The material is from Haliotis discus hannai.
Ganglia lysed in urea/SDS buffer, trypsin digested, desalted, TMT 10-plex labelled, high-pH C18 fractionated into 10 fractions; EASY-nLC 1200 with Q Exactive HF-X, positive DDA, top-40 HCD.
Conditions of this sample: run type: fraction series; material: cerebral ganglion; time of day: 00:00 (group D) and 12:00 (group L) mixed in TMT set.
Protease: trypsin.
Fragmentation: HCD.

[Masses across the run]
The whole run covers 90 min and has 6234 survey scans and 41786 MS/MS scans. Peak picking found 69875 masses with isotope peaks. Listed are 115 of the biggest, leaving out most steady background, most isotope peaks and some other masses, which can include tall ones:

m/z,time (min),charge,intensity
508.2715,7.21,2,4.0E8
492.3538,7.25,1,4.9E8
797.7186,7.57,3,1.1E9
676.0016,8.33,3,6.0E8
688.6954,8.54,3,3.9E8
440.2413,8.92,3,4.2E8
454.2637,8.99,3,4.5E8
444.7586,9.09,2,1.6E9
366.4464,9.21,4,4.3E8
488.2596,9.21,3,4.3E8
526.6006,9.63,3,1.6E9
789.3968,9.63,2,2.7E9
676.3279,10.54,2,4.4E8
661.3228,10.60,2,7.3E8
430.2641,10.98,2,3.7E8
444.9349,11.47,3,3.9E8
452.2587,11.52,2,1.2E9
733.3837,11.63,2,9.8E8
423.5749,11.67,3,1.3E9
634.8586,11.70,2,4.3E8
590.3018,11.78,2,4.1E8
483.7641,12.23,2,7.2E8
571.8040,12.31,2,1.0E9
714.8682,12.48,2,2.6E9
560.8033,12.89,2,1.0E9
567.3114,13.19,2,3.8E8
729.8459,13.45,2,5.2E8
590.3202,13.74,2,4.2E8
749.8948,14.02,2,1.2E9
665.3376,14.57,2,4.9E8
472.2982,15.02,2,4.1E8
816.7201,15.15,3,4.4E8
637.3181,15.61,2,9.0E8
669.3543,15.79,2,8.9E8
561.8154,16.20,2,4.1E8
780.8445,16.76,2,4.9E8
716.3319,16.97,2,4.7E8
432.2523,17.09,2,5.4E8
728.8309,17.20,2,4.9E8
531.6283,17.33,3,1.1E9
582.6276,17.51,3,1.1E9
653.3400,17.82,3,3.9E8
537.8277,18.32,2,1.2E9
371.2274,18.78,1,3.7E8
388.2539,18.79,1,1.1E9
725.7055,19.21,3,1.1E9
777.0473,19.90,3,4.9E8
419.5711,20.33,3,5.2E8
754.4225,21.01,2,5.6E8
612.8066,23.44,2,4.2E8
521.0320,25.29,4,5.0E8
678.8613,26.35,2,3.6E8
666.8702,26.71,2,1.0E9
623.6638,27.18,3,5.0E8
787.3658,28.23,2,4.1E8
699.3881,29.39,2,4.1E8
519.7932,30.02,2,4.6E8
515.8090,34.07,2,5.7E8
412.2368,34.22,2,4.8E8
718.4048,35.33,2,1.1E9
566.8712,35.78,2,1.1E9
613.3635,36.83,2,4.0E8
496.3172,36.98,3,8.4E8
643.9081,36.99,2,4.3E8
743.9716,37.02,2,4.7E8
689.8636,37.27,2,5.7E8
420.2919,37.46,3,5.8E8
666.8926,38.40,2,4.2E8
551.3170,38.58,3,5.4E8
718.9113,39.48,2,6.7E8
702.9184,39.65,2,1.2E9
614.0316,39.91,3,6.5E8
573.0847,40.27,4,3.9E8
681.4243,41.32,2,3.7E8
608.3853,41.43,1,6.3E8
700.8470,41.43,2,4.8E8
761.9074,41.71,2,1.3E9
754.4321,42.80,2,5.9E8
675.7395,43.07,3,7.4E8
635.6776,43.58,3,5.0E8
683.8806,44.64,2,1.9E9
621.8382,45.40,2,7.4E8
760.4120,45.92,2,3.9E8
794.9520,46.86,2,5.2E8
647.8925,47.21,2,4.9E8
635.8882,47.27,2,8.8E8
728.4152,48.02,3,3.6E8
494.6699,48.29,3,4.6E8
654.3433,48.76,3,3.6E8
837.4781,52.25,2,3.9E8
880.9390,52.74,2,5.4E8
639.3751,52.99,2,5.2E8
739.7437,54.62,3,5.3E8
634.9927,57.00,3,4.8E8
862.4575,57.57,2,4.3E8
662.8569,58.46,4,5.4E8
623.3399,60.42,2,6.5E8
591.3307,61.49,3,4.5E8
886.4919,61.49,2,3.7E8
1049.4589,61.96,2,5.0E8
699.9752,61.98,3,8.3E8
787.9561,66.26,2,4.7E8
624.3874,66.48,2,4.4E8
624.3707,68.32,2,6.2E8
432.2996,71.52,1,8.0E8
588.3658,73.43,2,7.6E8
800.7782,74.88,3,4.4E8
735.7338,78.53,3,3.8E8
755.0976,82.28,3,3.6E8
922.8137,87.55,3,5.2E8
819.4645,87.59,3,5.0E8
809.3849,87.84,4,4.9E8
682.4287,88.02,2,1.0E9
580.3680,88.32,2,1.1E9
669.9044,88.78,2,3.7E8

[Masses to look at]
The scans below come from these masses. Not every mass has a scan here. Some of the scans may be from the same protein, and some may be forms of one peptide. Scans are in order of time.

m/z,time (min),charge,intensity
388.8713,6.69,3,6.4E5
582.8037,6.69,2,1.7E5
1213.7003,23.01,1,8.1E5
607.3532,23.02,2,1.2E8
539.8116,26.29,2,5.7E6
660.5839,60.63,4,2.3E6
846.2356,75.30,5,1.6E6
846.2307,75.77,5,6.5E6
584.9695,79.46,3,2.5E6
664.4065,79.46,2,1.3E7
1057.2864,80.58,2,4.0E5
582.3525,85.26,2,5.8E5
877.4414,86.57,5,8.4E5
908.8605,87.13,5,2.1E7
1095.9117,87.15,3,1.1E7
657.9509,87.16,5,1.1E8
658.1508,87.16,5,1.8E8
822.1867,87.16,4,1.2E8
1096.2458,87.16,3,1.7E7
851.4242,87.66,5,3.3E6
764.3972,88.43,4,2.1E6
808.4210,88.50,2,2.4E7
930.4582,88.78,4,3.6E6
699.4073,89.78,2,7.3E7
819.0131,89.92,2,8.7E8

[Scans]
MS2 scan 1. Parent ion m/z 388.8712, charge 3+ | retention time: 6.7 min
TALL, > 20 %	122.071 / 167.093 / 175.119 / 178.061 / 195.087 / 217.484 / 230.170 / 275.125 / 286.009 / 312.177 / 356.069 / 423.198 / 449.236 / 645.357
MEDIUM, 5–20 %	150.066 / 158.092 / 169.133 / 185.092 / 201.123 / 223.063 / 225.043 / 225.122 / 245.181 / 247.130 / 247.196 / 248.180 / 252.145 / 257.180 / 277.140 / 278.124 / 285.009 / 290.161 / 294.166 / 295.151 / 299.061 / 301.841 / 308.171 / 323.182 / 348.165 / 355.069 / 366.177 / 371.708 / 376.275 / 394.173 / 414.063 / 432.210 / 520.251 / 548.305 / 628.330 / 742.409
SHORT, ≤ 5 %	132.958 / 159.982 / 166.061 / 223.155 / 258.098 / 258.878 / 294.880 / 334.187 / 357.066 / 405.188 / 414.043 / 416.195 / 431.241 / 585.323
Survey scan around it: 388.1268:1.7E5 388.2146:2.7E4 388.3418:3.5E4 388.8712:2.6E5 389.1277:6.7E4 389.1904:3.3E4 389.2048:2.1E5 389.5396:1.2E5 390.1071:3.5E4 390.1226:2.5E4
Proposed peptides: {"GHIDPPVHHR": 0.99}
Ions assigned: 158.09 y1-NH3; 167.09 a2; 175.12 y1; 195.09 b2; 225.12 y3++; 247.13 internal-HH-CO; 275.13 internal-HH; 290.16 b3-H2O; 294.17 y2-H2O; 295.15 y2-NH3; 308.17 b3; 312.18 y2; 323.18 y5++; 334.19 internal-PVH; 366.18 internal-HID; 371.71 y6++; 405.19 b4-H2O; 423.20 b4; 431.24 internal-PPVH; 432.21 y3-NH3; 449.24 y3; 520.25 b5; 548.31 y4; 628.33 y5-NH3; 645.36 y5; 742.41 y6

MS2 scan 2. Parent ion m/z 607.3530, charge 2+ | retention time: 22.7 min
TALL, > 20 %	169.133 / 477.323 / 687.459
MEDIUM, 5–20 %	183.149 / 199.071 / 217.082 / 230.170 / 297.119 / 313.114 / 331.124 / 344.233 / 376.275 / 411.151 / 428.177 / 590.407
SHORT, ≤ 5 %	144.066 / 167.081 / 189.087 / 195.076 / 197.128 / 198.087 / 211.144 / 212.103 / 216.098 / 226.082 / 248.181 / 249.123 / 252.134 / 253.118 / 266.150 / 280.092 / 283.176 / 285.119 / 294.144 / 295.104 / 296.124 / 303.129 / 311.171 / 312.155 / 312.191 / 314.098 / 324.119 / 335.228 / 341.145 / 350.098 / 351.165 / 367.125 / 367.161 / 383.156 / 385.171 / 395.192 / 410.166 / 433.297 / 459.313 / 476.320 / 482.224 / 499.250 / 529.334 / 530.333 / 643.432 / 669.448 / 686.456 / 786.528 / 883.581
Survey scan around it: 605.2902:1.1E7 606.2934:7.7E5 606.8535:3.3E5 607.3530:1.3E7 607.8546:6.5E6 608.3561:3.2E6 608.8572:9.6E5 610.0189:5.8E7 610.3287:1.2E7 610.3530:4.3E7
Proposed peptides: {"DTNPVPITK[TMT6plex]": 0.99}
Ions assigned: 169.13 internal-PV-CO; 183.15 internal-PI-CO; 189.09 a2; 197.13 internal-PV; 198.09 internal-TN-H2O; 199.07 b2-H2O; 211.14 internal-PI; 212.10 internal-NP; 216.10 internal-TN; 217.08 b2; 230.17 intact tag; 303.13 a3; 311.17 internal-NPV; 312.19 internal-PIT; 313.11 b3-H2O; 314.10 b3-NH3; 331.12 b3; 335.23 y4-H2O++; 344.23 y4++; 376.28 y1; 410.17 b4-H2O; 411.15 b4-NH3; 428.18 b4; 459.31 y2-H2O; 477.32 y2; 590.41 y3; 669.45 y4-H2O; 687.46 y4; 786.53 y5; 883.58 y6

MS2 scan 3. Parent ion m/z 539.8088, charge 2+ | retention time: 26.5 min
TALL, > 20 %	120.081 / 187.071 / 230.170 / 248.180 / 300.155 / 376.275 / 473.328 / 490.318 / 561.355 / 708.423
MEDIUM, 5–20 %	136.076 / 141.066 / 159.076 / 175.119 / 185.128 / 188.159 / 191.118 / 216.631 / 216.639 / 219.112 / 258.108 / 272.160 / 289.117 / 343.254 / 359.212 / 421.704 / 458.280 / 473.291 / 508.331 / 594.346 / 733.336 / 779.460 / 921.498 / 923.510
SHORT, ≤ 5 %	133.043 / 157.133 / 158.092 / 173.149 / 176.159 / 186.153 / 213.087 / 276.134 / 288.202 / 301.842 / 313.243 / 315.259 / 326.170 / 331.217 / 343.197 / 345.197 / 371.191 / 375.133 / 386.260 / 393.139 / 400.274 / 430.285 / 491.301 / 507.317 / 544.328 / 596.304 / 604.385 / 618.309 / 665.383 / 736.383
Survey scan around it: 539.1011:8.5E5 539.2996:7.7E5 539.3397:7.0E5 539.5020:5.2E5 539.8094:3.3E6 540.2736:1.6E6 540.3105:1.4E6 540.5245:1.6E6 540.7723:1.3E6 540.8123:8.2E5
Proposed peptides: {"GEIAFANK[TMT6plex]": 0.99}
Ions assigned: 120.08 immonium F; 157.13 internal-IA-CO; 159.08 a2; 185.13 internal-IA; 187.07 b2; 191.12 internal-AF-CO; 219.11 internal-AF; 230.17 intact tag; 272.16 a3; 300.16 b3; 343.20 a4; 371.19 b4; 376.28 y1; 473.29 y2-NH3; 490.32 y2; 544.33 y3-NH3; 561.36 y3; 708.42 y4; 779.46 y5

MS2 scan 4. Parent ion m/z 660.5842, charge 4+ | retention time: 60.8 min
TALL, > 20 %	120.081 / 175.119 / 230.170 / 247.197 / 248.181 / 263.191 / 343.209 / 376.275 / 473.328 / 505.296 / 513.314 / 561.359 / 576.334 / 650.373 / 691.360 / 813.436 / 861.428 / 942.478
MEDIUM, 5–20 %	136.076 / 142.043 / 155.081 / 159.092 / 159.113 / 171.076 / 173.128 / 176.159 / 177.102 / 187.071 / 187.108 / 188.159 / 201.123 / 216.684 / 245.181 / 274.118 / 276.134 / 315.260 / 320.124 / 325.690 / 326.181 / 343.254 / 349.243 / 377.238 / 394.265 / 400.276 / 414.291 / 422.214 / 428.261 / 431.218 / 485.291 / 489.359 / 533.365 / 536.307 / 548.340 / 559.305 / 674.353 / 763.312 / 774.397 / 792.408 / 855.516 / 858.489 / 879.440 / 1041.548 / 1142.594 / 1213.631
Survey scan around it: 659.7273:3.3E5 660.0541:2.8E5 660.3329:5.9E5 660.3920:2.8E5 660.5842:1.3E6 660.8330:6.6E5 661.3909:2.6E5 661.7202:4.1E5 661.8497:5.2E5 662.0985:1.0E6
Proposed peptides: {"[TMT6plex]-FQADTSVDGFQATVEYHGLPAR via the M+1 peak": 0.99}
Ions assigned: 120.08 immonium F; 136.08 immonium Y; 159.11 internal-SV-CO; 173.13 internal-TV-CO; 175.12 y1; 187.07 internal-AD; 187.11 internal-SV; 201.12 internal-TV; 230.17 intact tag; 276.13 internal-FQ; 320.12 internal-DGF; 325.69 y6++; 326.18 y3-NH3; 343.21 y3; 349.24 a1; 377.24 b1; 505.30 b2; 513.31 y5; 548.34 a3; 559.31 b3-NH3; 576.33 b3; 650.37 y6; 691.36 b4; 774.40 b5-H2O; 792.41 b5; 813.44 y7; 861.43 b6-H2O; 879.44 b6; 942.48 y8; 1041.55 y9; 1142.59 y10; 1213.63 y11

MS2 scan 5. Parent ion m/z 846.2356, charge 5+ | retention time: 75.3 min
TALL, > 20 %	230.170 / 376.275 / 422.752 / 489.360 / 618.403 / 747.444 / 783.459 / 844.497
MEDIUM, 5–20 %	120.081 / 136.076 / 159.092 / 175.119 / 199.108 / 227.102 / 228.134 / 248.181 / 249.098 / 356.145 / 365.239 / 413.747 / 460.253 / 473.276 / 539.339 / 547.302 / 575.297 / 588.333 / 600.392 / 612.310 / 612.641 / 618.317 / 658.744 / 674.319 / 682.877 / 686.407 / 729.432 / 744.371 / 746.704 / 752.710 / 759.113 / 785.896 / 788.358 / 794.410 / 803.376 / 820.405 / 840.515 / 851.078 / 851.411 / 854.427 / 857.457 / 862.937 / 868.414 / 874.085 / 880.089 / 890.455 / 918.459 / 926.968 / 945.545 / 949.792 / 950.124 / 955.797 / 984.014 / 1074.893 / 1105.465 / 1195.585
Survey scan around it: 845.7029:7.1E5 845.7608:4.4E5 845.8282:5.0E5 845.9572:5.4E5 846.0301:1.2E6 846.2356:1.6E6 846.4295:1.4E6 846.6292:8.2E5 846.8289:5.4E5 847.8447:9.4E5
Proposed peptides: {"[TMT6plex]-QHSRPVDLFDYHQLGYSYDSLNLNGMTPEELK[TMT6plex] via the M+2 peak": 0.60, "[TMT6plex]-QHSRPVDLFDYHQLGYSYDSLNLN[Deamidated]GMTPEELK[TMT6plex] via the M+1 peak": 0.20, "other": 0.20}
Ions assigned for the leading candidate: 120.08 immonium F; 136.08 immonium Y; 199.11 internal-TP; 227.10 internal-PE; 228.13 internal-LN; 230.17 intact tag; 356.15 internal-PEE; 376.28 y1; 413.75 y5-H2O++; 422.75 y5++; 473.28 y6++; 489.36 y2; 600.39 y3-H2O; 618.32 b13+++; 618.40 y3; 729.43 y4-H2O; 747.44 y4; 785.90 b11-NH3++; 794.41 b11++; 844.50 y5; 851.08 b19+++; 851.41 b19+++ isotope; 854.43 b12-NH3++; 862.94 b12++; 880.09 b20+++; 918.46 b13-NH3++; 926.97 b13++; 945.55 y6; 955.80 b22+++

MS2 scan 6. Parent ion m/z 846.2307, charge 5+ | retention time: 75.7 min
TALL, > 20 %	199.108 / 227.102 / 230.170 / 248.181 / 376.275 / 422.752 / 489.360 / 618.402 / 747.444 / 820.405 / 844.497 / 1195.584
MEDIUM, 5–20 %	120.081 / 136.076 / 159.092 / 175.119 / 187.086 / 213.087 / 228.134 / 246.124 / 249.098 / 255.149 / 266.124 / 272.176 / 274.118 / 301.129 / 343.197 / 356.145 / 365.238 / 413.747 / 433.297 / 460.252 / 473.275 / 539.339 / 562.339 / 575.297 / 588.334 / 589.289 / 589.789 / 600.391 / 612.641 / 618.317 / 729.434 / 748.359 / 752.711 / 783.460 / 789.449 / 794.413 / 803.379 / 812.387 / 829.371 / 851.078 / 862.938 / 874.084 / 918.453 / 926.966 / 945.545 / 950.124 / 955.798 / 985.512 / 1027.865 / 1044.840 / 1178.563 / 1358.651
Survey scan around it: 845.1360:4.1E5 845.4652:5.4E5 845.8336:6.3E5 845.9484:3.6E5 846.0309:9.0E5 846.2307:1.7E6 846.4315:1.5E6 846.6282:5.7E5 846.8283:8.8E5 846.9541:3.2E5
Proposed peptides: {"[TMT6plex]-QHSRPVDLFDYHQLGYSYDSLNLNGMTPEELK[TMT6plex] via the M+2 peak": 0.75, "[TMT6plex]-QHSRPVDLFDYHQLGYSYDSLNLN[Deamidated]GMTPEELK[TMT6plex] via the M+1 peak": 0.10, "other": 0.15}
Ions assigned for the leading candidate: 120.08 immonium F; 136.08 immonium Y; 199.11 internal-TP; 227.10 internal-PE; 228.13 internal-LN; 230.17 intact tag; 266.12 internal-HQ; 301.13 internal-YH; 356.15 internal-PEE; 376.28 y1; 413.75 y5-H2O++; 422.75 y5++; 473.28 y6++; 489.36 y2; 600.39 y3-H2O; 618.32 b13+++; 618.40 y3; 729.43 y4-H2O; 747.44 y4; 794.41 b11++; 844.50 y5; 851.08 b19+++; 862.94 b12++; 918.45 b13-NH3++; 926.97 b13++; 945.55 y6; 955.80 b22+++

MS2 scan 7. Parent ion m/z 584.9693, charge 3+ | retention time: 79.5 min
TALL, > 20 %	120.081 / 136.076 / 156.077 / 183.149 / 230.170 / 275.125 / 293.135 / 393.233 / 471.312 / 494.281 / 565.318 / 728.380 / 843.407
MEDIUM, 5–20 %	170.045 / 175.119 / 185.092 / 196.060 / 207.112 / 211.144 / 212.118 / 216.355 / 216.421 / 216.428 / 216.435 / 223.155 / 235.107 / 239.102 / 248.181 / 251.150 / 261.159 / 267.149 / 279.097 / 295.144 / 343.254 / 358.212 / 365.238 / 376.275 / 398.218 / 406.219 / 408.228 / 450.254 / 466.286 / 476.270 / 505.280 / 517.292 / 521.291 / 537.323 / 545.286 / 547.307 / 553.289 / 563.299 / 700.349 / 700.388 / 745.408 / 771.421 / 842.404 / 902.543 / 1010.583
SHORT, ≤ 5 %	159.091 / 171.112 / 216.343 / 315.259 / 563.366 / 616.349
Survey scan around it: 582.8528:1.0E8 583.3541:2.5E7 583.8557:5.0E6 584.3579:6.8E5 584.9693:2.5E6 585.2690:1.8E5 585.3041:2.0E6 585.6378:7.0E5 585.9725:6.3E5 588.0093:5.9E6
Proposed peptides: {"[TMT6plex]-YTAYDPIFFLHH": 0.99}
Ions assigned: 120.08 immonium F; 136.08 immonium Y; 156.08 y1; 183.15 internal-PI-CO; 207.11 internal-AY-CO; 211.14 internal-PI; 223.16 internal-LH-CO; 230.17 intact tag; 235.11 internal-AY; 251.15 internal-LH; 261.16 internal-IF; 267.15 internal-FF-CO; 275.13 y2-H2O; 279.10 internal-YD; 293.14 y2; 295.14 internal-FF; 358.21 internal-PIF; 365.24 a1; 393.23 b1; 398.22 internal-FLH; 406.22 y3; 408.23 internal-IFF; 466.29 a2; 476.27 b2-H2O; 494.28 b2; 505.28 internal-PIFF; 537.32 a3; 545.29 internal-FFLH; 547.31 b3-H2O; 553.29 y4; 565.32 b3; 700.35 y5; 700.39 a4; 728.38 b4; 843.41 b5

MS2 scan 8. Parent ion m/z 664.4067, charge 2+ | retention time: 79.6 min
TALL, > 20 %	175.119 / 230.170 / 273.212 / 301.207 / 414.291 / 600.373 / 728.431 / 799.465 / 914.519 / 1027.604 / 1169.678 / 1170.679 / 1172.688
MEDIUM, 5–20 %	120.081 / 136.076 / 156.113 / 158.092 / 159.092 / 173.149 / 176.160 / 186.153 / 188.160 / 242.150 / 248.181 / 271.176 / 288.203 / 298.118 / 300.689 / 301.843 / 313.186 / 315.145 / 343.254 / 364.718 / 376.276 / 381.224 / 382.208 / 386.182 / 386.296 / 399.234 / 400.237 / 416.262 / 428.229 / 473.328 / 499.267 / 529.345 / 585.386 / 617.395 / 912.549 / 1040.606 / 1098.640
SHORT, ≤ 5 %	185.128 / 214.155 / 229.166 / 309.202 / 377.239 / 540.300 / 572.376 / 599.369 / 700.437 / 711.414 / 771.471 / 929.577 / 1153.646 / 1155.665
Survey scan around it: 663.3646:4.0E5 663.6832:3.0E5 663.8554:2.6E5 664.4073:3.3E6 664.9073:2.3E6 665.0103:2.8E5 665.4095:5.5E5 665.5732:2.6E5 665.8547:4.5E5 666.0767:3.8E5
Proposed peptides: {"[TMT6plex]-AIWQALQIR": 0.99}
Ions assigned: 158.09 y1-NH3; 159.09 immonium W; 175.12 y1; 185.13 internal-AL; 214.16 internal-LQ-CO; 230.17 intact tag; 242.15 internal-LQ; 271.18 y2-NH3; 273.21 a1; 288.20 y2; 301.21 b1; 313.19 internal-QAL; 315.15 internal-WQ; 386.18 internal-WQA; 386.30 a2; 399.23 y3-NH3; 414.29 b2; 416.26 y3; 428.23 internal-IWQ; 499.27 internal-IWQA; 529.35 y4; 572.38 a3; 600.37 b3; 700.44 a4; 728.43 b4; 771.47 a5; 799.47 b5; 912.55 b6; 914.52 y7; 1027.60 y8; 1040.61 b7

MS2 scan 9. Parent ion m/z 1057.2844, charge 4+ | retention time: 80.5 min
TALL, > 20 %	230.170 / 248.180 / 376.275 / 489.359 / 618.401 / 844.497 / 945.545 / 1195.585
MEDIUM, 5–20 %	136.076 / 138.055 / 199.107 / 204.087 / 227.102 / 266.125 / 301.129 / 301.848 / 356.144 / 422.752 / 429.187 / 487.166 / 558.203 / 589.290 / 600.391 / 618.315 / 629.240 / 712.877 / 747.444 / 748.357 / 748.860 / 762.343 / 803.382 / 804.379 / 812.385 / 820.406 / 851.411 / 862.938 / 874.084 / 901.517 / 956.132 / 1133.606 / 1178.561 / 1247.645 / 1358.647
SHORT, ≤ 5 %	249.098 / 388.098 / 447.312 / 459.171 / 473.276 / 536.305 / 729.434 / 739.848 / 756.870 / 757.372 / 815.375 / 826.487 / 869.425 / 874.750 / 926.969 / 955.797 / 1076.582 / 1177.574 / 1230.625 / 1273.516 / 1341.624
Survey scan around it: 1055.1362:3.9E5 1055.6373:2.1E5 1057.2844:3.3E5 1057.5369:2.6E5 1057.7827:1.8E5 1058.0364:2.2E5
Proposed peptides: {"[TMT6plex]-QHSRPVDLFDYHQLGYSYDSLNLNGMTPEELK[TMT6plex] via the M+1 peak": 0.85, "other": 0.15}
Ions assigned: 136.08 immonium Y; 199.11 internal-TP; 227.10 internal-PE; 230.17 intact tag; 266.13 internal-HQ; 301.13 internal-YH; 356.14 internal-PEE; 376.28 y1; 422.75 y5++; 429.19 internal-YHQ; 473.28 y6++; 489.36 y2; 600.39 y3-H2O; 618.32 b13+++; 618.40 y3; 712.88 b10++; 729.43 y4-H2O; 747.44 y4; 826.49 y5-H2O; 844.50 y5; 862.94 b12++; 926.97 b13++; 945.55 y6; 955.80 b22+++; 956.13 b22+++ isotope; 1076.58 y7; 1133.61 y8; 1230.63 y9-NH3; 1247.65 y9

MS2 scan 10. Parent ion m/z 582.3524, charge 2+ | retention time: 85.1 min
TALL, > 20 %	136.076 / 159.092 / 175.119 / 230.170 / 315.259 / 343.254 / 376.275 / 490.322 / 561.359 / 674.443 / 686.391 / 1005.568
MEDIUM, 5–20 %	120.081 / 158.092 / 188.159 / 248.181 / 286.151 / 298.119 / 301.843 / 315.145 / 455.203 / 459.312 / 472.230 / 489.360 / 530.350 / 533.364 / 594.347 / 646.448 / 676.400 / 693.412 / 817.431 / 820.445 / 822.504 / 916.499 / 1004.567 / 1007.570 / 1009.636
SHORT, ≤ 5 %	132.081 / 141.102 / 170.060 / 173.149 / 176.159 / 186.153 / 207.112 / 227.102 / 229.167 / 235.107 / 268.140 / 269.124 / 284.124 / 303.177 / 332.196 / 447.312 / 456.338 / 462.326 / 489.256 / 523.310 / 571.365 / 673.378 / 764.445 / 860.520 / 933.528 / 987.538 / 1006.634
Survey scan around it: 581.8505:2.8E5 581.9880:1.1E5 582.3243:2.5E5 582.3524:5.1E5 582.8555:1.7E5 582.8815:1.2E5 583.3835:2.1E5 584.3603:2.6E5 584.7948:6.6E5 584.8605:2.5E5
Proposed peptides: {"[TMT6plex]-IFAIWQR via the M+1 peak": 0.99}
Ions assigned: 120.08 immonium F; 158.09 y1-NH3; 159.09 immonium W; 175.12 y1; 230.17 intact tag; 286.15 y2-NH3; 303.18 y2; 315.26 a1; 332.20 internal-FAI; 343.25 b1; 462.33 a2; 472.23 y3-NH3; 489.26 y3; 490.32 b2; 533.36 a3; 561.36 b3; 646.45 a4; 673.38 y5; 674.44 b4; 820.45 y6; 860.52 b5

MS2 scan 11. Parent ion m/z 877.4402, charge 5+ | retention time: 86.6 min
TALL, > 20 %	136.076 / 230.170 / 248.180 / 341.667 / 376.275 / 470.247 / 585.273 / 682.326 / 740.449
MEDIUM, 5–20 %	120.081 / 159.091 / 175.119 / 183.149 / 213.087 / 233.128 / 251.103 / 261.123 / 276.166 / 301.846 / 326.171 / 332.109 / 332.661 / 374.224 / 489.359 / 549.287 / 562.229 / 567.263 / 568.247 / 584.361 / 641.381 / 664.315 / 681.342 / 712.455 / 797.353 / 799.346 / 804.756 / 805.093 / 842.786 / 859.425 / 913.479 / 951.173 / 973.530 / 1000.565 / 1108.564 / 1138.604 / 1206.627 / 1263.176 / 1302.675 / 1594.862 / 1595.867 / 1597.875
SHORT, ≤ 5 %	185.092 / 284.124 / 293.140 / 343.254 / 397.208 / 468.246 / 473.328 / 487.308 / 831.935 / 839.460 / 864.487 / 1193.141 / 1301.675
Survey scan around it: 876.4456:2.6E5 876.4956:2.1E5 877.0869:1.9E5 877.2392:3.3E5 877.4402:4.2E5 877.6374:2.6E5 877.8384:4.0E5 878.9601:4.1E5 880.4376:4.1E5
Proposed peptides: {"[TMT6plex]-GSPIGVPYWDWTK[TMT6plex]PMTHLPDLAASEDYVDPN[Deamidated]GHTR via the M+1 peak": 0.90}
Ions assigned: 136.08 immonium Y; 159.09 immonium W; 175.12 y1; 185.09 internal-SP; 213.09 internal-PD; 230.17 intact tag; 233.13 internal-PY-CO; 261.12 internal-PY; 276.17 y2; 293.14 y5++; 326.17 internal-LPD; 332.11 internal-SED; 332.66 y6-H2O++; 341.67 y6++; 374.22 b2; 397.21 internal-PDLA; 468.25 internal-PDLAA; 470.25 y4; 562.23 internal-PYWD; 567.26 y5-H2O; 568.25 y5-NH3; 584.36 b4; 585.27 y5; 641.38 b5; 664.32 y6-H2O; 682.33 y6; 712.46 a6; 740.45 b6; 797.35 y7; 804.76 b17+++; 805.09 b17+++ isotope; 973.53 b13++; 1000.57 b8; 1108.56 b26+++; 1206.63 b17++; 1263.18 b18++; 1301.68 b10; 1302.68 b10 isotope

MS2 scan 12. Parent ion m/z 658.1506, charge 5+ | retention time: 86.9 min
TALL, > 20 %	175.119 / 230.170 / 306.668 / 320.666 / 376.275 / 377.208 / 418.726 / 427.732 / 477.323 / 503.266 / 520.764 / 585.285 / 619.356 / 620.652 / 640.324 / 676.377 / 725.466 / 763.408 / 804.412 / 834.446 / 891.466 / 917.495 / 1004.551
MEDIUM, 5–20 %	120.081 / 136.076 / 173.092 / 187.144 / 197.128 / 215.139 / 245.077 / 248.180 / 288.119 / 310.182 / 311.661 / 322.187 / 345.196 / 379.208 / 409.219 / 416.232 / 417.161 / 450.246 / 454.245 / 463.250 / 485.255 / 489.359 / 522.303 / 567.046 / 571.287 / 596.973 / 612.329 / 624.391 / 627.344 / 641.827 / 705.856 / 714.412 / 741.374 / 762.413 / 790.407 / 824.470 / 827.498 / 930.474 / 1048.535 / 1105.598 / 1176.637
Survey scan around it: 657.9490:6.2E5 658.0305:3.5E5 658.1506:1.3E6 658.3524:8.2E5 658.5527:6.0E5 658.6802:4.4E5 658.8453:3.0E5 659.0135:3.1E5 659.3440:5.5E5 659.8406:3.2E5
Proposed peptides: {"[TMT6plex]-DASHLTADEIQALHGALHAVIGASGPLSFR via the M+3 peak": 0.90}
Ions assigned: 120.08 immonium F; 173.09 internal-TA; 175.12 y1; 187.14 internal-LT-CO; 197.13 internal-LT-H2O; 215.14 internal-LT; 230.17 intact tag; 245.08 internal-DE; 288.12 internal-TAD; 310.18 y5++; 311.66 b4-H2O++; 320.67 b4++; 322.19 y2; 345.20 b1; 377.21 b5++; 379.21 internal-ALHG; 409.22 y3; 416.23 b2; 417.16 internal-TADE; 418.73 b6-H2O++; 427.73 b6++; 450.25 internal-QALH; 454.25 b7-H2O++; 463.25 b7++; 485.26 b3-H2O; 503.27 b3; 520.76 b8++; 522.30 y4; 585.29 b9++; 596.97 b15+++; 612.33 a4; 619.36 y5; 620.65 b16+++; 640.32 b4; 641.83 b10++; 676.38 y6; 705.86 b11++; 741.37 b12++; 763.41 y7; 834.45 y8; 891.47 y9; 930.47 b16++; 1004.55 y10

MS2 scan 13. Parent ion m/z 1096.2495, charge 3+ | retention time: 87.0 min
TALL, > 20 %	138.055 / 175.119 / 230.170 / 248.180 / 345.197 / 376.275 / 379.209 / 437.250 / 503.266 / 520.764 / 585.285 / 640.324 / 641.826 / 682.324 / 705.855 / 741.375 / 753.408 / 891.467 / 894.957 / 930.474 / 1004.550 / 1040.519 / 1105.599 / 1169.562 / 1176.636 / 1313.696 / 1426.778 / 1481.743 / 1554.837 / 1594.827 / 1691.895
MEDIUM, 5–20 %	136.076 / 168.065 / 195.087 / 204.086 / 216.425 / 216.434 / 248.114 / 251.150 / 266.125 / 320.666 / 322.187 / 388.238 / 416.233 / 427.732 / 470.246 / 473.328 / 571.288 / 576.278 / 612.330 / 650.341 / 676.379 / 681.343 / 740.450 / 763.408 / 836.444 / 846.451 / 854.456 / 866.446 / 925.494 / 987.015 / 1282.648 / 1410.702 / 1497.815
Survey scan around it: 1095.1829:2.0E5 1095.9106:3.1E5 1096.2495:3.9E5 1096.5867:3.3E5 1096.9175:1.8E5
Proposed peptides: {"[TMT6plex]-DASHLTADEIQALHGALHAVIGASGPLSFR via the M+3 peak": 0.99}
Ions assigned: 175.12 y1; 195.09 internal-HG; 230.17 intact tag; 251.15 internal-HL; 266.13 internal-HGA; 320.67 b4++; 322.19 y2; 345.20 b1; 379.21 internal-ALHG; 388.24 a2; 416.23 b2; 427.73 b6++; 503.27 b3; 520.76 b8++; 576.28 b9-H2O++; 585.29 b9++; 612.33 a4; 640.32 b4; 641.83 b10++; 676.38 y6; 705.86 b11++; 741.38 b12++; 753.41 b5; 763.41 y7; 836.44 b6-H2O; 854.46 b6; 866.45 b14++; 891.47 y9; 894.96 b15++; 925.49 b7; 930.47 b16++; 987.02 b17++; 1004.55 y10; 1040.52 b8; 1169.56 b9; 1282.65 b10; 1313.70 y26-H2O++; 1410.70 b11; 1481.74 b12; 1594.83 b13

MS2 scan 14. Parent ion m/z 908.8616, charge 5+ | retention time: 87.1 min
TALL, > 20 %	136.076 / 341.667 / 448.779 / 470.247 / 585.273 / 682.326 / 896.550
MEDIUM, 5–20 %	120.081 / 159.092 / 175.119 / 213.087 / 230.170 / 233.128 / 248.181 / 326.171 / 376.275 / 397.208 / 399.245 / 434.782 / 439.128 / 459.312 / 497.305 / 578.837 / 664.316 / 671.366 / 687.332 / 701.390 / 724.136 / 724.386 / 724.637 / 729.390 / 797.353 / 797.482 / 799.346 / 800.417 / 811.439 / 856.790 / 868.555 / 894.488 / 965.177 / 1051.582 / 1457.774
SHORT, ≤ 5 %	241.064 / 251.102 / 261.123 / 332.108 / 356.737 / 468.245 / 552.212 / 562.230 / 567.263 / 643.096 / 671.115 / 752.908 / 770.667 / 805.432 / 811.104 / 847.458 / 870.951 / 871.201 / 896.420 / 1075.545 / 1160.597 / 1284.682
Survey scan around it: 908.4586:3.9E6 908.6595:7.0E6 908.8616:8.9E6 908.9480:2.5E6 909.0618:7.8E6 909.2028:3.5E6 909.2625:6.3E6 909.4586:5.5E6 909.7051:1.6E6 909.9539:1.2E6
Proposed peptides: {"[TMT6plex]-RGSPIGVPYWDWTK[TMT6plex]PMTHLPDLAASEDYVDPN[Deamidated]GHTR via the M+2 peak": 0.90}
Ions assigned: 136.08 immonium Y; 159.09 immonium W; 175.12 y1; 213.09 internal-PD; 230.17 intact tag; 233.13 internal-PY-CO; 261.12 internal-PY; 326.17 internal-LPD; 332.11 internal-SED; 341.67 y6++; 397.21 internal-PDLA; 399.25 b6++; 448.78 b7++; 459.31 internal-TK[TMT6plex]; 468.25 internal-PDLAA; 470.25 y4; 497.31 b8++; 562.23 internal-PYWD; 567.26 y5-H2O; 578.84 b9++; 585.27 y5; 664.32 y6-H2O; 682.33 y6; 701.39 b14+++; 729.39 b11++; 797.35 y7; 797.48 b6; 811.10 b17+++; 811.44 b17+++ isotope; 856.79 b18+++; 868.56 a7; 894.49 b19+++; 896.42 y8; 896.55 b7; 965.18 b21+++; 1051.58 b14++; 1160.60 b27+++; 1284.68 b18++; 1457.77 b11

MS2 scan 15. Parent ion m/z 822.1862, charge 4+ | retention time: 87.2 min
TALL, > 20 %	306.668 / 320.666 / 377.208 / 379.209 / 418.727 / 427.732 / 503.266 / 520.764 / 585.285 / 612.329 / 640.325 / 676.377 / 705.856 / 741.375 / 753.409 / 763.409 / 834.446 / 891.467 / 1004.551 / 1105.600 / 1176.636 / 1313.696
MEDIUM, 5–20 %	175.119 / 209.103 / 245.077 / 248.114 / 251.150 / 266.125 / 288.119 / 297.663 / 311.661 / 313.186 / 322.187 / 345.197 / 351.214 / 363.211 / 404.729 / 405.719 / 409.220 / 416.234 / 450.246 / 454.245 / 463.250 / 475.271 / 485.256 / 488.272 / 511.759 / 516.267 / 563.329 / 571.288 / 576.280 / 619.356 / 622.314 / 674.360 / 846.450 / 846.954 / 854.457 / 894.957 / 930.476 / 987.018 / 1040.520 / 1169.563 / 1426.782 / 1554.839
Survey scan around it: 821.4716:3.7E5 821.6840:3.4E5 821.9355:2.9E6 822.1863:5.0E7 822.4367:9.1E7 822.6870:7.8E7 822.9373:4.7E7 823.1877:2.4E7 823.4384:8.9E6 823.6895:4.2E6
Proposed peptides: {"[TMT6plex]-DASHLTADEIQALHGALHAVIGASGPLSFR via the M+2 peak": 0.90}
Ions assigned: 175.12 y1; 209.10 internal-HA; 245.08 internal-DE; 251.15 internal-HL; 266.13 internal-HGA; 288.12 internal-TAD; 311.66 b4-H2O++; 313.19 internal-IQA; 320.67 b4++; 322.19 y2; 345.20 b1; 377.21 b5++; 379.21 internal-ALHG; 409.22 y3; 416.23 b2; 418.73 b6-H2O++; 427.73 b6++; 450.25 internal-QALH; 454.25 b7-H2O++; 463.25 b7++; 475.27 a3; 485.26 b3-H2O; 503.27 b3; 511.76 b8-H2O++; 520.76 b8++; 576.28 b9-H2O++; 585.29 b9++; 612.33 a4; 619.36 y5; 622.31 b4-H2O; 640.33 b4; 676.38 y6; 705.86 b11++; 741.38 b12++; 753.41 b5; 763.41 y7; 834.45 y8; 854.46 b6; 891.47 y9; 894.96 b15++; 930.48 b16++; 987.02 b17++; 1004.55 y10; 1040.52 b8; 1169.56 b9; 1313.70 y26-H2O++

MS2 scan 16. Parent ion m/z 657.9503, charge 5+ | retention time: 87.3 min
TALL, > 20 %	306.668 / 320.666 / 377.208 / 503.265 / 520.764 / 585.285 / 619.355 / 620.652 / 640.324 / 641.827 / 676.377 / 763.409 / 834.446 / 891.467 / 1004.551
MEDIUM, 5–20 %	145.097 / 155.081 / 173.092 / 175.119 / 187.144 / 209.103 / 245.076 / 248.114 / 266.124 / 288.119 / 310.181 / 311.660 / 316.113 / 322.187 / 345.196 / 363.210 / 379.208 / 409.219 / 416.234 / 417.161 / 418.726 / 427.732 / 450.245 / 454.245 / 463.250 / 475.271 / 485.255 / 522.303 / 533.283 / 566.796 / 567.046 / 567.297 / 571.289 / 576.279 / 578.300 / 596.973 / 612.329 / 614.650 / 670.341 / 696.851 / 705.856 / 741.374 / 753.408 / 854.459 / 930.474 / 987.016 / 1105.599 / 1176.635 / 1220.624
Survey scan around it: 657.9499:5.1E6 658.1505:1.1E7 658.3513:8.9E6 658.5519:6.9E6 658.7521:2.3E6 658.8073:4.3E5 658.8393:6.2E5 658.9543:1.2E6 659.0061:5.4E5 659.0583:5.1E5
Proposed peptides: {"[TMT6plex]-DASHLTADEIQALHGALHAVIGASGPLSFR via the M+2 peak": 0.90}
Ions assigned: 145.10 internal-TA-CO; 155.08 internal-GP; 173.09 internal-TA; 175.12 y1; 209.10 internal-HA; 245.08 internal-DE; 266.12 internal-HGA; 288.12 internal-TAD; 310.18 y5++; 311.66 b4-H2O++; 316.11 internal-ADE; 320.67 b4++; 322.19 y2; 345.20 b1; 377.21 b5++; 379.21 internal-ALHG; 409.22 y3; 416.23 b2; 417.16 internal-TADE; 418.73 b6-H2O++; 427.73 b6++; 450.25 internal-QALH; 454.25 b7-H2O++; 463.25 b7++; 475.27 a3; 485.26 b3-H2O; 503.27 b3; 520.76 b8++; 522.30 y4; 576.28 b9-H2O++; 585.29 b9++; 596.97 b15+++; 612.33 a4; 619.36 y5; 620.65 b16+++; 640.32 b4; 641.83 b10++; 676.38 y6; 696.85 b11-H2O++; 705.86 b11++; 741.37 b12++; 753.41 b5; 763.41 y7; 834.45 y8; 854.46 b6; 891.47 y9; 930.47 b16++; 987.02 b17++; 1004.55 y10

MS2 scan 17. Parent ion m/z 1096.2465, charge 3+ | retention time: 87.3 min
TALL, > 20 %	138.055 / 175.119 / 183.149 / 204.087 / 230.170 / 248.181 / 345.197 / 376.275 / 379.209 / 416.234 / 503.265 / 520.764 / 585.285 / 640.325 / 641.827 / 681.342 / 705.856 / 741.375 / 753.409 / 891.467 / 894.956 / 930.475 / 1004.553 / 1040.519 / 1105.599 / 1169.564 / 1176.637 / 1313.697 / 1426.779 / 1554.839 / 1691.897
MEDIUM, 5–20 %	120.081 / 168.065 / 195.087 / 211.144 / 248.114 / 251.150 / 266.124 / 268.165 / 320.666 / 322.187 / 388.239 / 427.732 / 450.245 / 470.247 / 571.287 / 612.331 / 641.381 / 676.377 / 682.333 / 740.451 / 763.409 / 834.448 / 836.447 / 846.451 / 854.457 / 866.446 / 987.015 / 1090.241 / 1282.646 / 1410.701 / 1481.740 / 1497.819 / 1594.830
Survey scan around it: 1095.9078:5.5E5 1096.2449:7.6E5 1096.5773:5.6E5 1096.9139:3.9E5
Proposed peptides: {"[TMT6plex]-DASHLTADEIQALHGALHAVIGASGPLSFR via the M+3 peak": 0.90}
Ions assigned: 120.08 immonium F; 175.12 y1; 183.15 internal-PL-CO; 195.09 internal-HG; 211.14 internal-PL; 230.17 intact tag; 251.15 internal-HL; 266.12 internal-HGA; 268.17 internal-GPL; 320.67 b4++; 322.19 y2; 345.20 b1; 379.21 internal-ALHG; 388.24 a2; 416.23 b2; 427.73 b6++; 450.25 internal-QALH; 503.27 b3; 520.76 b8++; 585.29 b9++; 612.33 a4; 640.33 b4; 641.83 b10++; 676.38 y6; 705.86 b11++; 741.38 b12++; 753.41 b5; 763.41 y7; 834.45 y8; 836.45 b6-H2O; 854.46 b6; 866.45 b14++; 891.47 y9; 894.96 b15++; 930.48 b16++; 987.02 b17++; 1004.55 y10; 1040.52 b8; 1169.56 b9; 1282.65 b10; 1313.70 y26-H2O++; 1410.70 b11; 1481.74 b12; 1594.83 b13

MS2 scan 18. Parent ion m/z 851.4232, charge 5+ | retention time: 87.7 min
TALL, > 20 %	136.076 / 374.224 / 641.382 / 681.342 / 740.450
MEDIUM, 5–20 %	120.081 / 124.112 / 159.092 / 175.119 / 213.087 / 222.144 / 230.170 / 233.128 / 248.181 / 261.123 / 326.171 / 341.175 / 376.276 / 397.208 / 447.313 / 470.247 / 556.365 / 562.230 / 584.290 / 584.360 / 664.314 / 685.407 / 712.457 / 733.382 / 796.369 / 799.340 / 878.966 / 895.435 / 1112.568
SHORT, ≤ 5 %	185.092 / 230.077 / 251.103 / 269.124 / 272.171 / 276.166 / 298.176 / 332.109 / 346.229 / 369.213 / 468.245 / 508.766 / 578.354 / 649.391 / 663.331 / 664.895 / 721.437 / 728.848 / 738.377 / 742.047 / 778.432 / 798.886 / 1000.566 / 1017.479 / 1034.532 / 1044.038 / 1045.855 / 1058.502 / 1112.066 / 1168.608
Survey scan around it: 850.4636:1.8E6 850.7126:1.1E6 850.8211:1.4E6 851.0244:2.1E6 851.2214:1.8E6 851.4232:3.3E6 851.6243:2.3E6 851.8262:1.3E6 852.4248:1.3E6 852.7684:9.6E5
Proposed peptides: {"[TMT6plex]-PIGVPYWDWTK[TMT6plex]PM[Oxidation]THLPDLAASEDYVDPNGHTR": 0.45, "[TMT6plex]-PIGVP[Oxidation]YWDWTK[TMT6plex]PMTHLPDLAASEDYVDPNGHTR": 0.10, "[TMT6plex]-P[Oxidation]IGVPYWDWTK[TMT6plex]PMTHLPDLAASEDYVDPNGHTR": 0.10, "[TMT6plex]-PIGVPYWDWTK[TMT6plex]PMTHLP[Oxidation]DLAASEDYVDPNGHTR": 0.10, "other": 0.25}
Ions assigned for the leading candidate: 136.08 immonium Y; 159.09 immonium W; 175.12 y1; 230.17 intact tag; 269.12 internal-PNG; 276.17 y2; 326.17 internal-LPD; 332.11 internal-SED; 341.18 y6++; 397.21 internal-PDLA; 468.25 internal-PDLAA; 470.25 y4; 556.37 internal-TK[TMT6plex]P; 562.23 internal-PYWD; 584.29 y5; 663.33 y6-H2O; 664.31 y6-NH3; 681.34 y6; 796.37 y7; 895.44 y8; 1058.50 y9

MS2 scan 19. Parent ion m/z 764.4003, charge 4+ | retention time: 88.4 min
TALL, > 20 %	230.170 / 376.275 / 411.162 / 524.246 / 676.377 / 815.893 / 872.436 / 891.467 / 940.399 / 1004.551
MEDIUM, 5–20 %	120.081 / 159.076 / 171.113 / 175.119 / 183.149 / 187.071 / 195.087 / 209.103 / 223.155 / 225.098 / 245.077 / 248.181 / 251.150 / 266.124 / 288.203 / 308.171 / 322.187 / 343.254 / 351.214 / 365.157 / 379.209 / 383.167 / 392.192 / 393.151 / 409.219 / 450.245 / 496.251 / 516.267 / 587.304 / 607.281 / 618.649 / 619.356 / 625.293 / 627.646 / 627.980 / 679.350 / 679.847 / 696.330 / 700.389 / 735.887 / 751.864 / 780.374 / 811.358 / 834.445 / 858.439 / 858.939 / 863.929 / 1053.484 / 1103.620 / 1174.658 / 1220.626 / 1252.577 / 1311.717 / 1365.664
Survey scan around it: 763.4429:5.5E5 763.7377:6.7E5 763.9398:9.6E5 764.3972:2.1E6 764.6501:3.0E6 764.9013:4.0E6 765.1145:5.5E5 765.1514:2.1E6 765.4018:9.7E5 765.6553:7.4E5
Proposed peptides: {"DASHLTADEIQALHGALHAVIGASGPLSFR": 0.99}
Ions assigned: 120.08 immonium F; 159.08 a2; 171.11 internal-AV; 175.12 y1; 187.07 b2; 195.09 internal-HG; 209.10 internal-HA; 223.16 internal-HL-CO; 225.10 internal-SH; 245.08 internal-DE; 251.15 internal-HL; 266.12 internal-HGA; 308.17 internal-LHG; 322.19 y2; 379.21 internal-ALHG; 383.17 a4; 392.19 y3-NH3; 393.15 b4-H2O; 409.22 y3; 411.16 b4; 450.25 internal-QALH; 496.25 a5; 524.25 b5; 607.28 b6-H2O; 619.36 y5; 625.29 b6; 627.65 b18+++; 627.98 b18+++ isotope; 676.38 y6; 696.33 b7; 751.86 b14++; 780.37 b15++; 811.36 b8; 815.89 b16++; 834.45 y8; 863.93 b17-NH3++; 872.44 b17++; 891.47 y9; 940.40 b9; 1004.55 y10; 1053.48 b10; 1103.62 y11; 1174.66 y12; 1252.58 b12; 1311.72 y13; 1365.66 b13

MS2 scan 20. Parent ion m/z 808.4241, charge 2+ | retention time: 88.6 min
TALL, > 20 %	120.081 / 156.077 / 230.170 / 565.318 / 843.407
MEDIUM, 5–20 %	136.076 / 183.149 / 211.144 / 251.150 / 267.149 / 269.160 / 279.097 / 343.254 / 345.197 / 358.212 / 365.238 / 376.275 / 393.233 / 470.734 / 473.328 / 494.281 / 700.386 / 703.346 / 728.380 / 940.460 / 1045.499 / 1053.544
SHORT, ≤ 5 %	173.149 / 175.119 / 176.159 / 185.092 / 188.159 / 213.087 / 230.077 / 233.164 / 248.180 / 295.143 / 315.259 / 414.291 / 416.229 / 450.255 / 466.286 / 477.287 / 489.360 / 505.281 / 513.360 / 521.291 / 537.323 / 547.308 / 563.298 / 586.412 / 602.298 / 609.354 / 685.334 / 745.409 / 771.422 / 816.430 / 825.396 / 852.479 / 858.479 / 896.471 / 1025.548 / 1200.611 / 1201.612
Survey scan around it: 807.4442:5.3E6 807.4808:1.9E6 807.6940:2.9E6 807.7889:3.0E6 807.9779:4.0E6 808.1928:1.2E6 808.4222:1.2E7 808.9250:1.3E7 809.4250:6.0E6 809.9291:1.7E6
Against scan 7, this peptide measures about 137.05 Da lighter. Shared peaks include scan 7's b1, b2, b3, b4, b5 and y1. Moved by the same mass: scan 7's y3 to 269.16 (y2 here), y4 to 416.23 (y3 here), y5 to 563.30 (y4 here).
Proposed peptides: {"[TMT6plex]-YTAYDPIFFLH": 0.99}
Ions assigned: 120.08 immonium F; 136.08 immonium Y; 156.08 y1; 183.15 internal-PI-CO; 185.09 internal-DP-CO; 211.14 internal-PI; 213.09 internal-DP; 230.17 intact tag; 251.15 y2-H2O; 267.15 internal-FF-CO; 269.16 y2; 279.10 internal-YD; 295.14 internal-FF; 358.21 internal-PIF; 365.24 a1; 393.23 b1; 416.23 y3; 466.29 a2; 494.28 b2; 505.28 internal-PIFF; 537.32 a3; 547.31 b3-H2O; 563.30 y4; 565.32 b3; 700.39 a4; 728.38 b4; 825.40 b5-H2O; 843.41 b5; 940.46 b6; 1025.55 a7; 1053.54 b7; 1200.61 b8; 1201.61 b8 isotope

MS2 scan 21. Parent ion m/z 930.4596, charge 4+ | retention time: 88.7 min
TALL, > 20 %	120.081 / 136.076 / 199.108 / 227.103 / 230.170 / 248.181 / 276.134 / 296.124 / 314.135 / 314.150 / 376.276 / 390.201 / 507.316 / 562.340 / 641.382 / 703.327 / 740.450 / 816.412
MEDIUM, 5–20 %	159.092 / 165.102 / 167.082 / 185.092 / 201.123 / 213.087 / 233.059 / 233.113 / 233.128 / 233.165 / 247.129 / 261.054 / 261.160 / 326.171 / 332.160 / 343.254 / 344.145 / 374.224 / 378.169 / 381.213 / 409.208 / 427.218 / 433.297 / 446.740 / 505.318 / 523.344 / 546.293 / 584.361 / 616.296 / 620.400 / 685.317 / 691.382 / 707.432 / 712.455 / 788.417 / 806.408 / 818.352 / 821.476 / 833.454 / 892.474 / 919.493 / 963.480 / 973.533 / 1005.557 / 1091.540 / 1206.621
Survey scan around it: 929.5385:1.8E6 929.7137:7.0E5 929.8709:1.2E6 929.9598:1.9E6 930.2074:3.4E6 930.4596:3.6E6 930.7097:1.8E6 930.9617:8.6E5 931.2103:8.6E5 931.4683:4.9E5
Proposed peptides: {"[TMT6plex]-GSPIGVPYWDWTK[TMT6plex]PMTHLPDLAASEDYVD": 0.85, "other": 0.15}
Ions assigned: 136.08 immonium Y; 159.09 immonium W; 230.17 intact tag; 233.11 y2; 374.22 b2; 378.17 y3-H2O; 584.36 b4; 641.38 b5; 712.46 a6; 740.45 b6; 973.53 b13++

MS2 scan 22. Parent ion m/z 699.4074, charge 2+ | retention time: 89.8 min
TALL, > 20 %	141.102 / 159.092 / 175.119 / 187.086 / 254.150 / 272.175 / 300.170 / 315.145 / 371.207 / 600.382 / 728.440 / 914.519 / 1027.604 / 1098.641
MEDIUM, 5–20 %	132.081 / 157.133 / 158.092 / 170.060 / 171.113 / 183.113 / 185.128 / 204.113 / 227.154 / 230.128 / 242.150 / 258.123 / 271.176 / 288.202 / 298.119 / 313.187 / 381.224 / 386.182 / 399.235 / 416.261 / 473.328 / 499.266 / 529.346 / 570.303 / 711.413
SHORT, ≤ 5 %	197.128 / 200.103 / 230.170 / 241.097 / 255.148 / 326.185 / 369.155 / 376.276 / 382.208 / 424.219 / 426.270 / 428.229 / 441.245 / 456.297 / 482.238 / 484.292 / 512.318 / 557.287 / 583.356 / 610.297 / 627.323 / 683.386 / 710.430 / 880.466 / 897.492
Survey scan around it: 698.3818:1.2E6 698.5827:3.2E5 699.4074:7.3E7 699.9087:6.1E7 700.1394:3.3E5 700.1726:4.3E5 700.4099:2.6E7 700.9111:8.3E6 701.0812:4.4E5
Compared with scan 8, the neutral mass is about 70.00 Da heavier. Shared peaks include scan 8's y1, y2, y3, y4, y7 and y8. Moved by the same mass: that scan's b1 to 371.21 (b3 here), b2 to 484.29 (b4 here).
Proposed peptides: {"LWAIWQALQIR": 0.99}
Ions assigned: 157.13 internal-AI-CO; 158.09 y1-NH3; 159.09 immonium W; 175.12 y1; 185.13 internal-AI; 200.10 internal-QA; 230.13 internal-WA-CO; 242.15 internal-LQ; 258.12 internal-WA; 271.18 y2-NH3; 272.18 a2; 288.20 y2; 300.17 b2; 313.19 internal-QAL; 315.15 internal-WQ; 371.21 b3; 386.18 internal-WQA; 399.24 y3-NH3; 416.26 y3; 426.27 internal-ALQI; 428.23 internal-IWQ; 441.25 internal-QALQ; 456.30 a4; 484.29 b4; 499.27 internal-AIWQ; 512.32 y4-NH3; 529.35 y4; 557.29 internal-WAIW; 583.36 y5-NH3; 600.38 y5; 711.41 y6-NH3; 728.44 y6; 897.49 y7-NH3; 914.52 y7; 1027.60 y8; 1098.64 y9

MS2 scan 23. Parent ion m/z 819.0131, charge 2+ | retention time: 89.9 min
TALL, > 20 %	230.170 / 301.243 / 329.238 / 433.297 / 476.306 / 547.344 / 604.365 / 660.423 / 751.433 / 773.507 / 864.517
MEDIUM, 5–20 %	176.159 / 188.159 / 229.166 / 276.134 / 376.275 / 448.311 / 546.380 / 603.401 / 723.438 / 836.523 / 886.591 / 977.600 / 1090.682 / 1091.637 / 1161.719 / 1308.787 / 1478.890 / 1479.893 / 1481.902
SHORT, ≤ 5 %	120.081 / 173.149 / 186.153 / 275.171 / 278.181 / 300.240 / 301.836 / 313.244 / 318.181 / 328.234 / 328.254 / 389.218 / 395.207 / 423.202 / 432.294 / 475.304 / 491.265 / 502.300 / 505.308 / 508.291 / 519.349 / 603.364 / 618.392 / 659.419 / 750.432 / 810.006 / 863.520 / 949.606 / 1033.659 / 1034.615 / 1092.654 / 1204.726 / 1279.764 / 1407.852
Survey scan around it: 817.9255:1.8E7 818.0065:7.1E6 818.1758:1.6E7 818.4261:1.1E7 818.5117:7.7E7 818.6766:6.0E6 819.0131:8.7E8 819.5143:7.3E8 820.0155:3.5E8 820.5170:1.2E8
Proposed peptides: {"[TMT6plex]-VFAGFLLGGIGK[TMT6plex]": 0.99}
Ions assigned: 120.08 immonium F; 230.17 intact tag; 276.13 internal-FAG; 301.24 a1; 318.18 internal-GFL; 329.24 b1; 376.28 y1; 389.22 internal-AGFL; 423.20 internal-FAGF; 433.30 y2; 448.31 a2; 476.31 b2; 519.35 a3; 546.38 y3; 547.34 b3; 603.40 y4; 604.37 b4; 660.42 y5; 723.44 a5; 751.43 b5; 773.51 y6; 810.01 precursor-H2O++; 836.52 a6; 864.52 b6; 886.59 y7; 949.61 a7; 977.60 b7; 1033.66 y8; 1034.62 b8; 1090.68 y9; 1091.64 b9; 1161.72 y10; 1204.73 b10; 1308.79 y11

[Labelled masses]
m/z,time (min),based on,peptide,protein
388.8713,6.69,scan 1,GHIDPPVHHR,Hemocyanin type 1 (A0A7R6RYX0)
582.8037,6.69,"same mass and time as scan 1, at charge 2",GHIDPPVHHR,Hemocyanin type 1 (A0A7R6RYX0)
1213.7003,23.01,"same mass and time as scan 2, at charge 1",DTNPVPITK[TMT6plex],Hemocyanin type 1 (A0A7R6RYX0)
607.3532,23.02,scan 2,DTNPVPITK[TMT6plex],Hemocyanin type 1 (A0A7R6RYX0)
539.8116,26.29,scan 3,GEIAFANK[TMT6plex],Hemocyanin type 1 (A0A7R6RYX0)
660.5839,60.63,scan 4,[TMT6plex]-FQADTSVDGFQATVEYHGLPAR via the M+1 peak,Hemocyanin type 1 (A0A7R6RYX0)
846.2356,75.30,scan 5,[TMT6plex]-QHSRPVDLFDYHQLGYSYDSLNLNGMTPEELK[TMT6plex] via the M+2 peak (uncertain),Hemocyanin type 1 (A0A7R6RYX0)
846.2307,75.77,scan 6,[TMT6plex]-QHSRPVDLFDYHQLGYSYDSLNLNGMTPEELK[TMT6plex] via the M+2 peak (uncertain),Hemocyanin type 1 (A0A7R6RYX0)
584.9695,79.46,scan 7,[TMT6plex]-YTAYDPIFFLHH,Hemocyanin type 1 (A0A7R6RYX0)
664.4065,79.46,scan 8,[TMT6plex]-AIWQALQIR,Hemocyanin type 1 (A0A7R6RYX0)
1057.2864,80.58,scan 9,[TMT6plex]-QHSRPVDLFDYHQLGYSYDSLNLNGMTPEELK[TMT6plex] via the M+1 peak,Hemocyanin type 1 (A0A7R6RYX0)
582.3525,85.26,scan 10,[TMT6plex]-IFAIWQR via the M+1 peak,Hemocyanin type 1 (A0A7R6RYX0)
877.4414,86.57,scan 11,[TMT6plex]-GSPIGVPYWDWTK[TMT6plex]PMTHLPDLAASEDYVDPN[Deamidated]GHTR via the M+1 peak,Hemocyanin type 1 (A0A7R6RYX0)
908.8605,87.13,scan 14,[TMT6plex]-RGSPIGVPYWDWTK[TMT6plex]PMTHLPDLAASEDYVDPN[Deamidated]GHTR via the M+2 peak,Hemocyanin type 1 (A0A7R6RYX0)
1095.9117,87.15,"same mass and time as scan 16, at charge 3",[TMT6plex]-DASHLTADEIQALHGALHAVIGASGPLSFR via the M+2 peak,Hemocyanin type 1 (A0A7R6RYX0)
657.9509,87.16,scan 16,[TMT6plex]-DASHLTADEIQALHGALHAVIGASGPLSFR via the M+2 peak,Hemocyanin type 1 (A0A7R6RYX0)
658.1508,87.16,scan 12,[TMT6plex]-DASHLTADEIQALHGALHAVIGASGPLSFR via the M+3 peak,Hemocyanin type 1 (A0A7R6RYX0)
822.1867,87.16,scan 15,[TMT6plex]-DASHLTADEIQALHGALHAVIGASGPLSFR via the M+2 peak,Hemocyanin type 1 (A0A7R6RYX0)
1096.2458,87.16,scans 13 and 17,[TMT6plex]-DASHLTADEIQALHGALHAVIGASGPLSFR via the M+3 peak,Hemocyanin type 1 (A0A7R6RYX0)
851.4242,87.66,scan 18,[TMT6plex]-PIGVPYWDWTK[TMT6plex]PM[Oxidation]THLPDLAASEDYVDPNGHTR (only a guess),"Hemocyanin type 1 (A0A7R6RYX0), if the peptide is right"
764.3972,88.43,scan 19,DASHLTADEIQALHGALHAVIGASGPLSFR,Hemocyanin type 1 (A0A7R6RYX0)
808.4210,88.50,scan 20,[TMT6plex]-YTAYDPIFFLH,Hemocyanin type 1 (A0A7R6RYX0)
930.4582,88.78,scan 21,[TMT6plex]-GSPIGVPYWDWTK[TMT6plex]PMTHLPDLAASEDYVD,Hemocyanin type 1 (A0A7R6RYX0)
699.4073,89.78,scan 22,LWAIWQALQIR,Hemocyanin type 1 (A0A7R6RYX0)
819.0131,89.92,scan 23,[TMT6plex]-VFAGFLLGGIGK[TMT6plex],Hemocyanin type 1 (A0A7R6RYX0)

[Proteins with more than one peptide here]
- Scans 1, 2, 3, 4, 5, 6, 7, 8, 9, 10, 11, 12, 13, 14, 15, 16, 17, 19, 20, 21, 22 and 23: 15 peptides of Hemocyanin type 1 (A0A7R6RYX0, Haliotis discus). These scans cover residues 24-53, 143-150, 216-227, 233-239, 268-308, 425-434, 463-484, 522-557, 656-666 and 745-756 of its 3420 residues. Scan 18 may belong here too.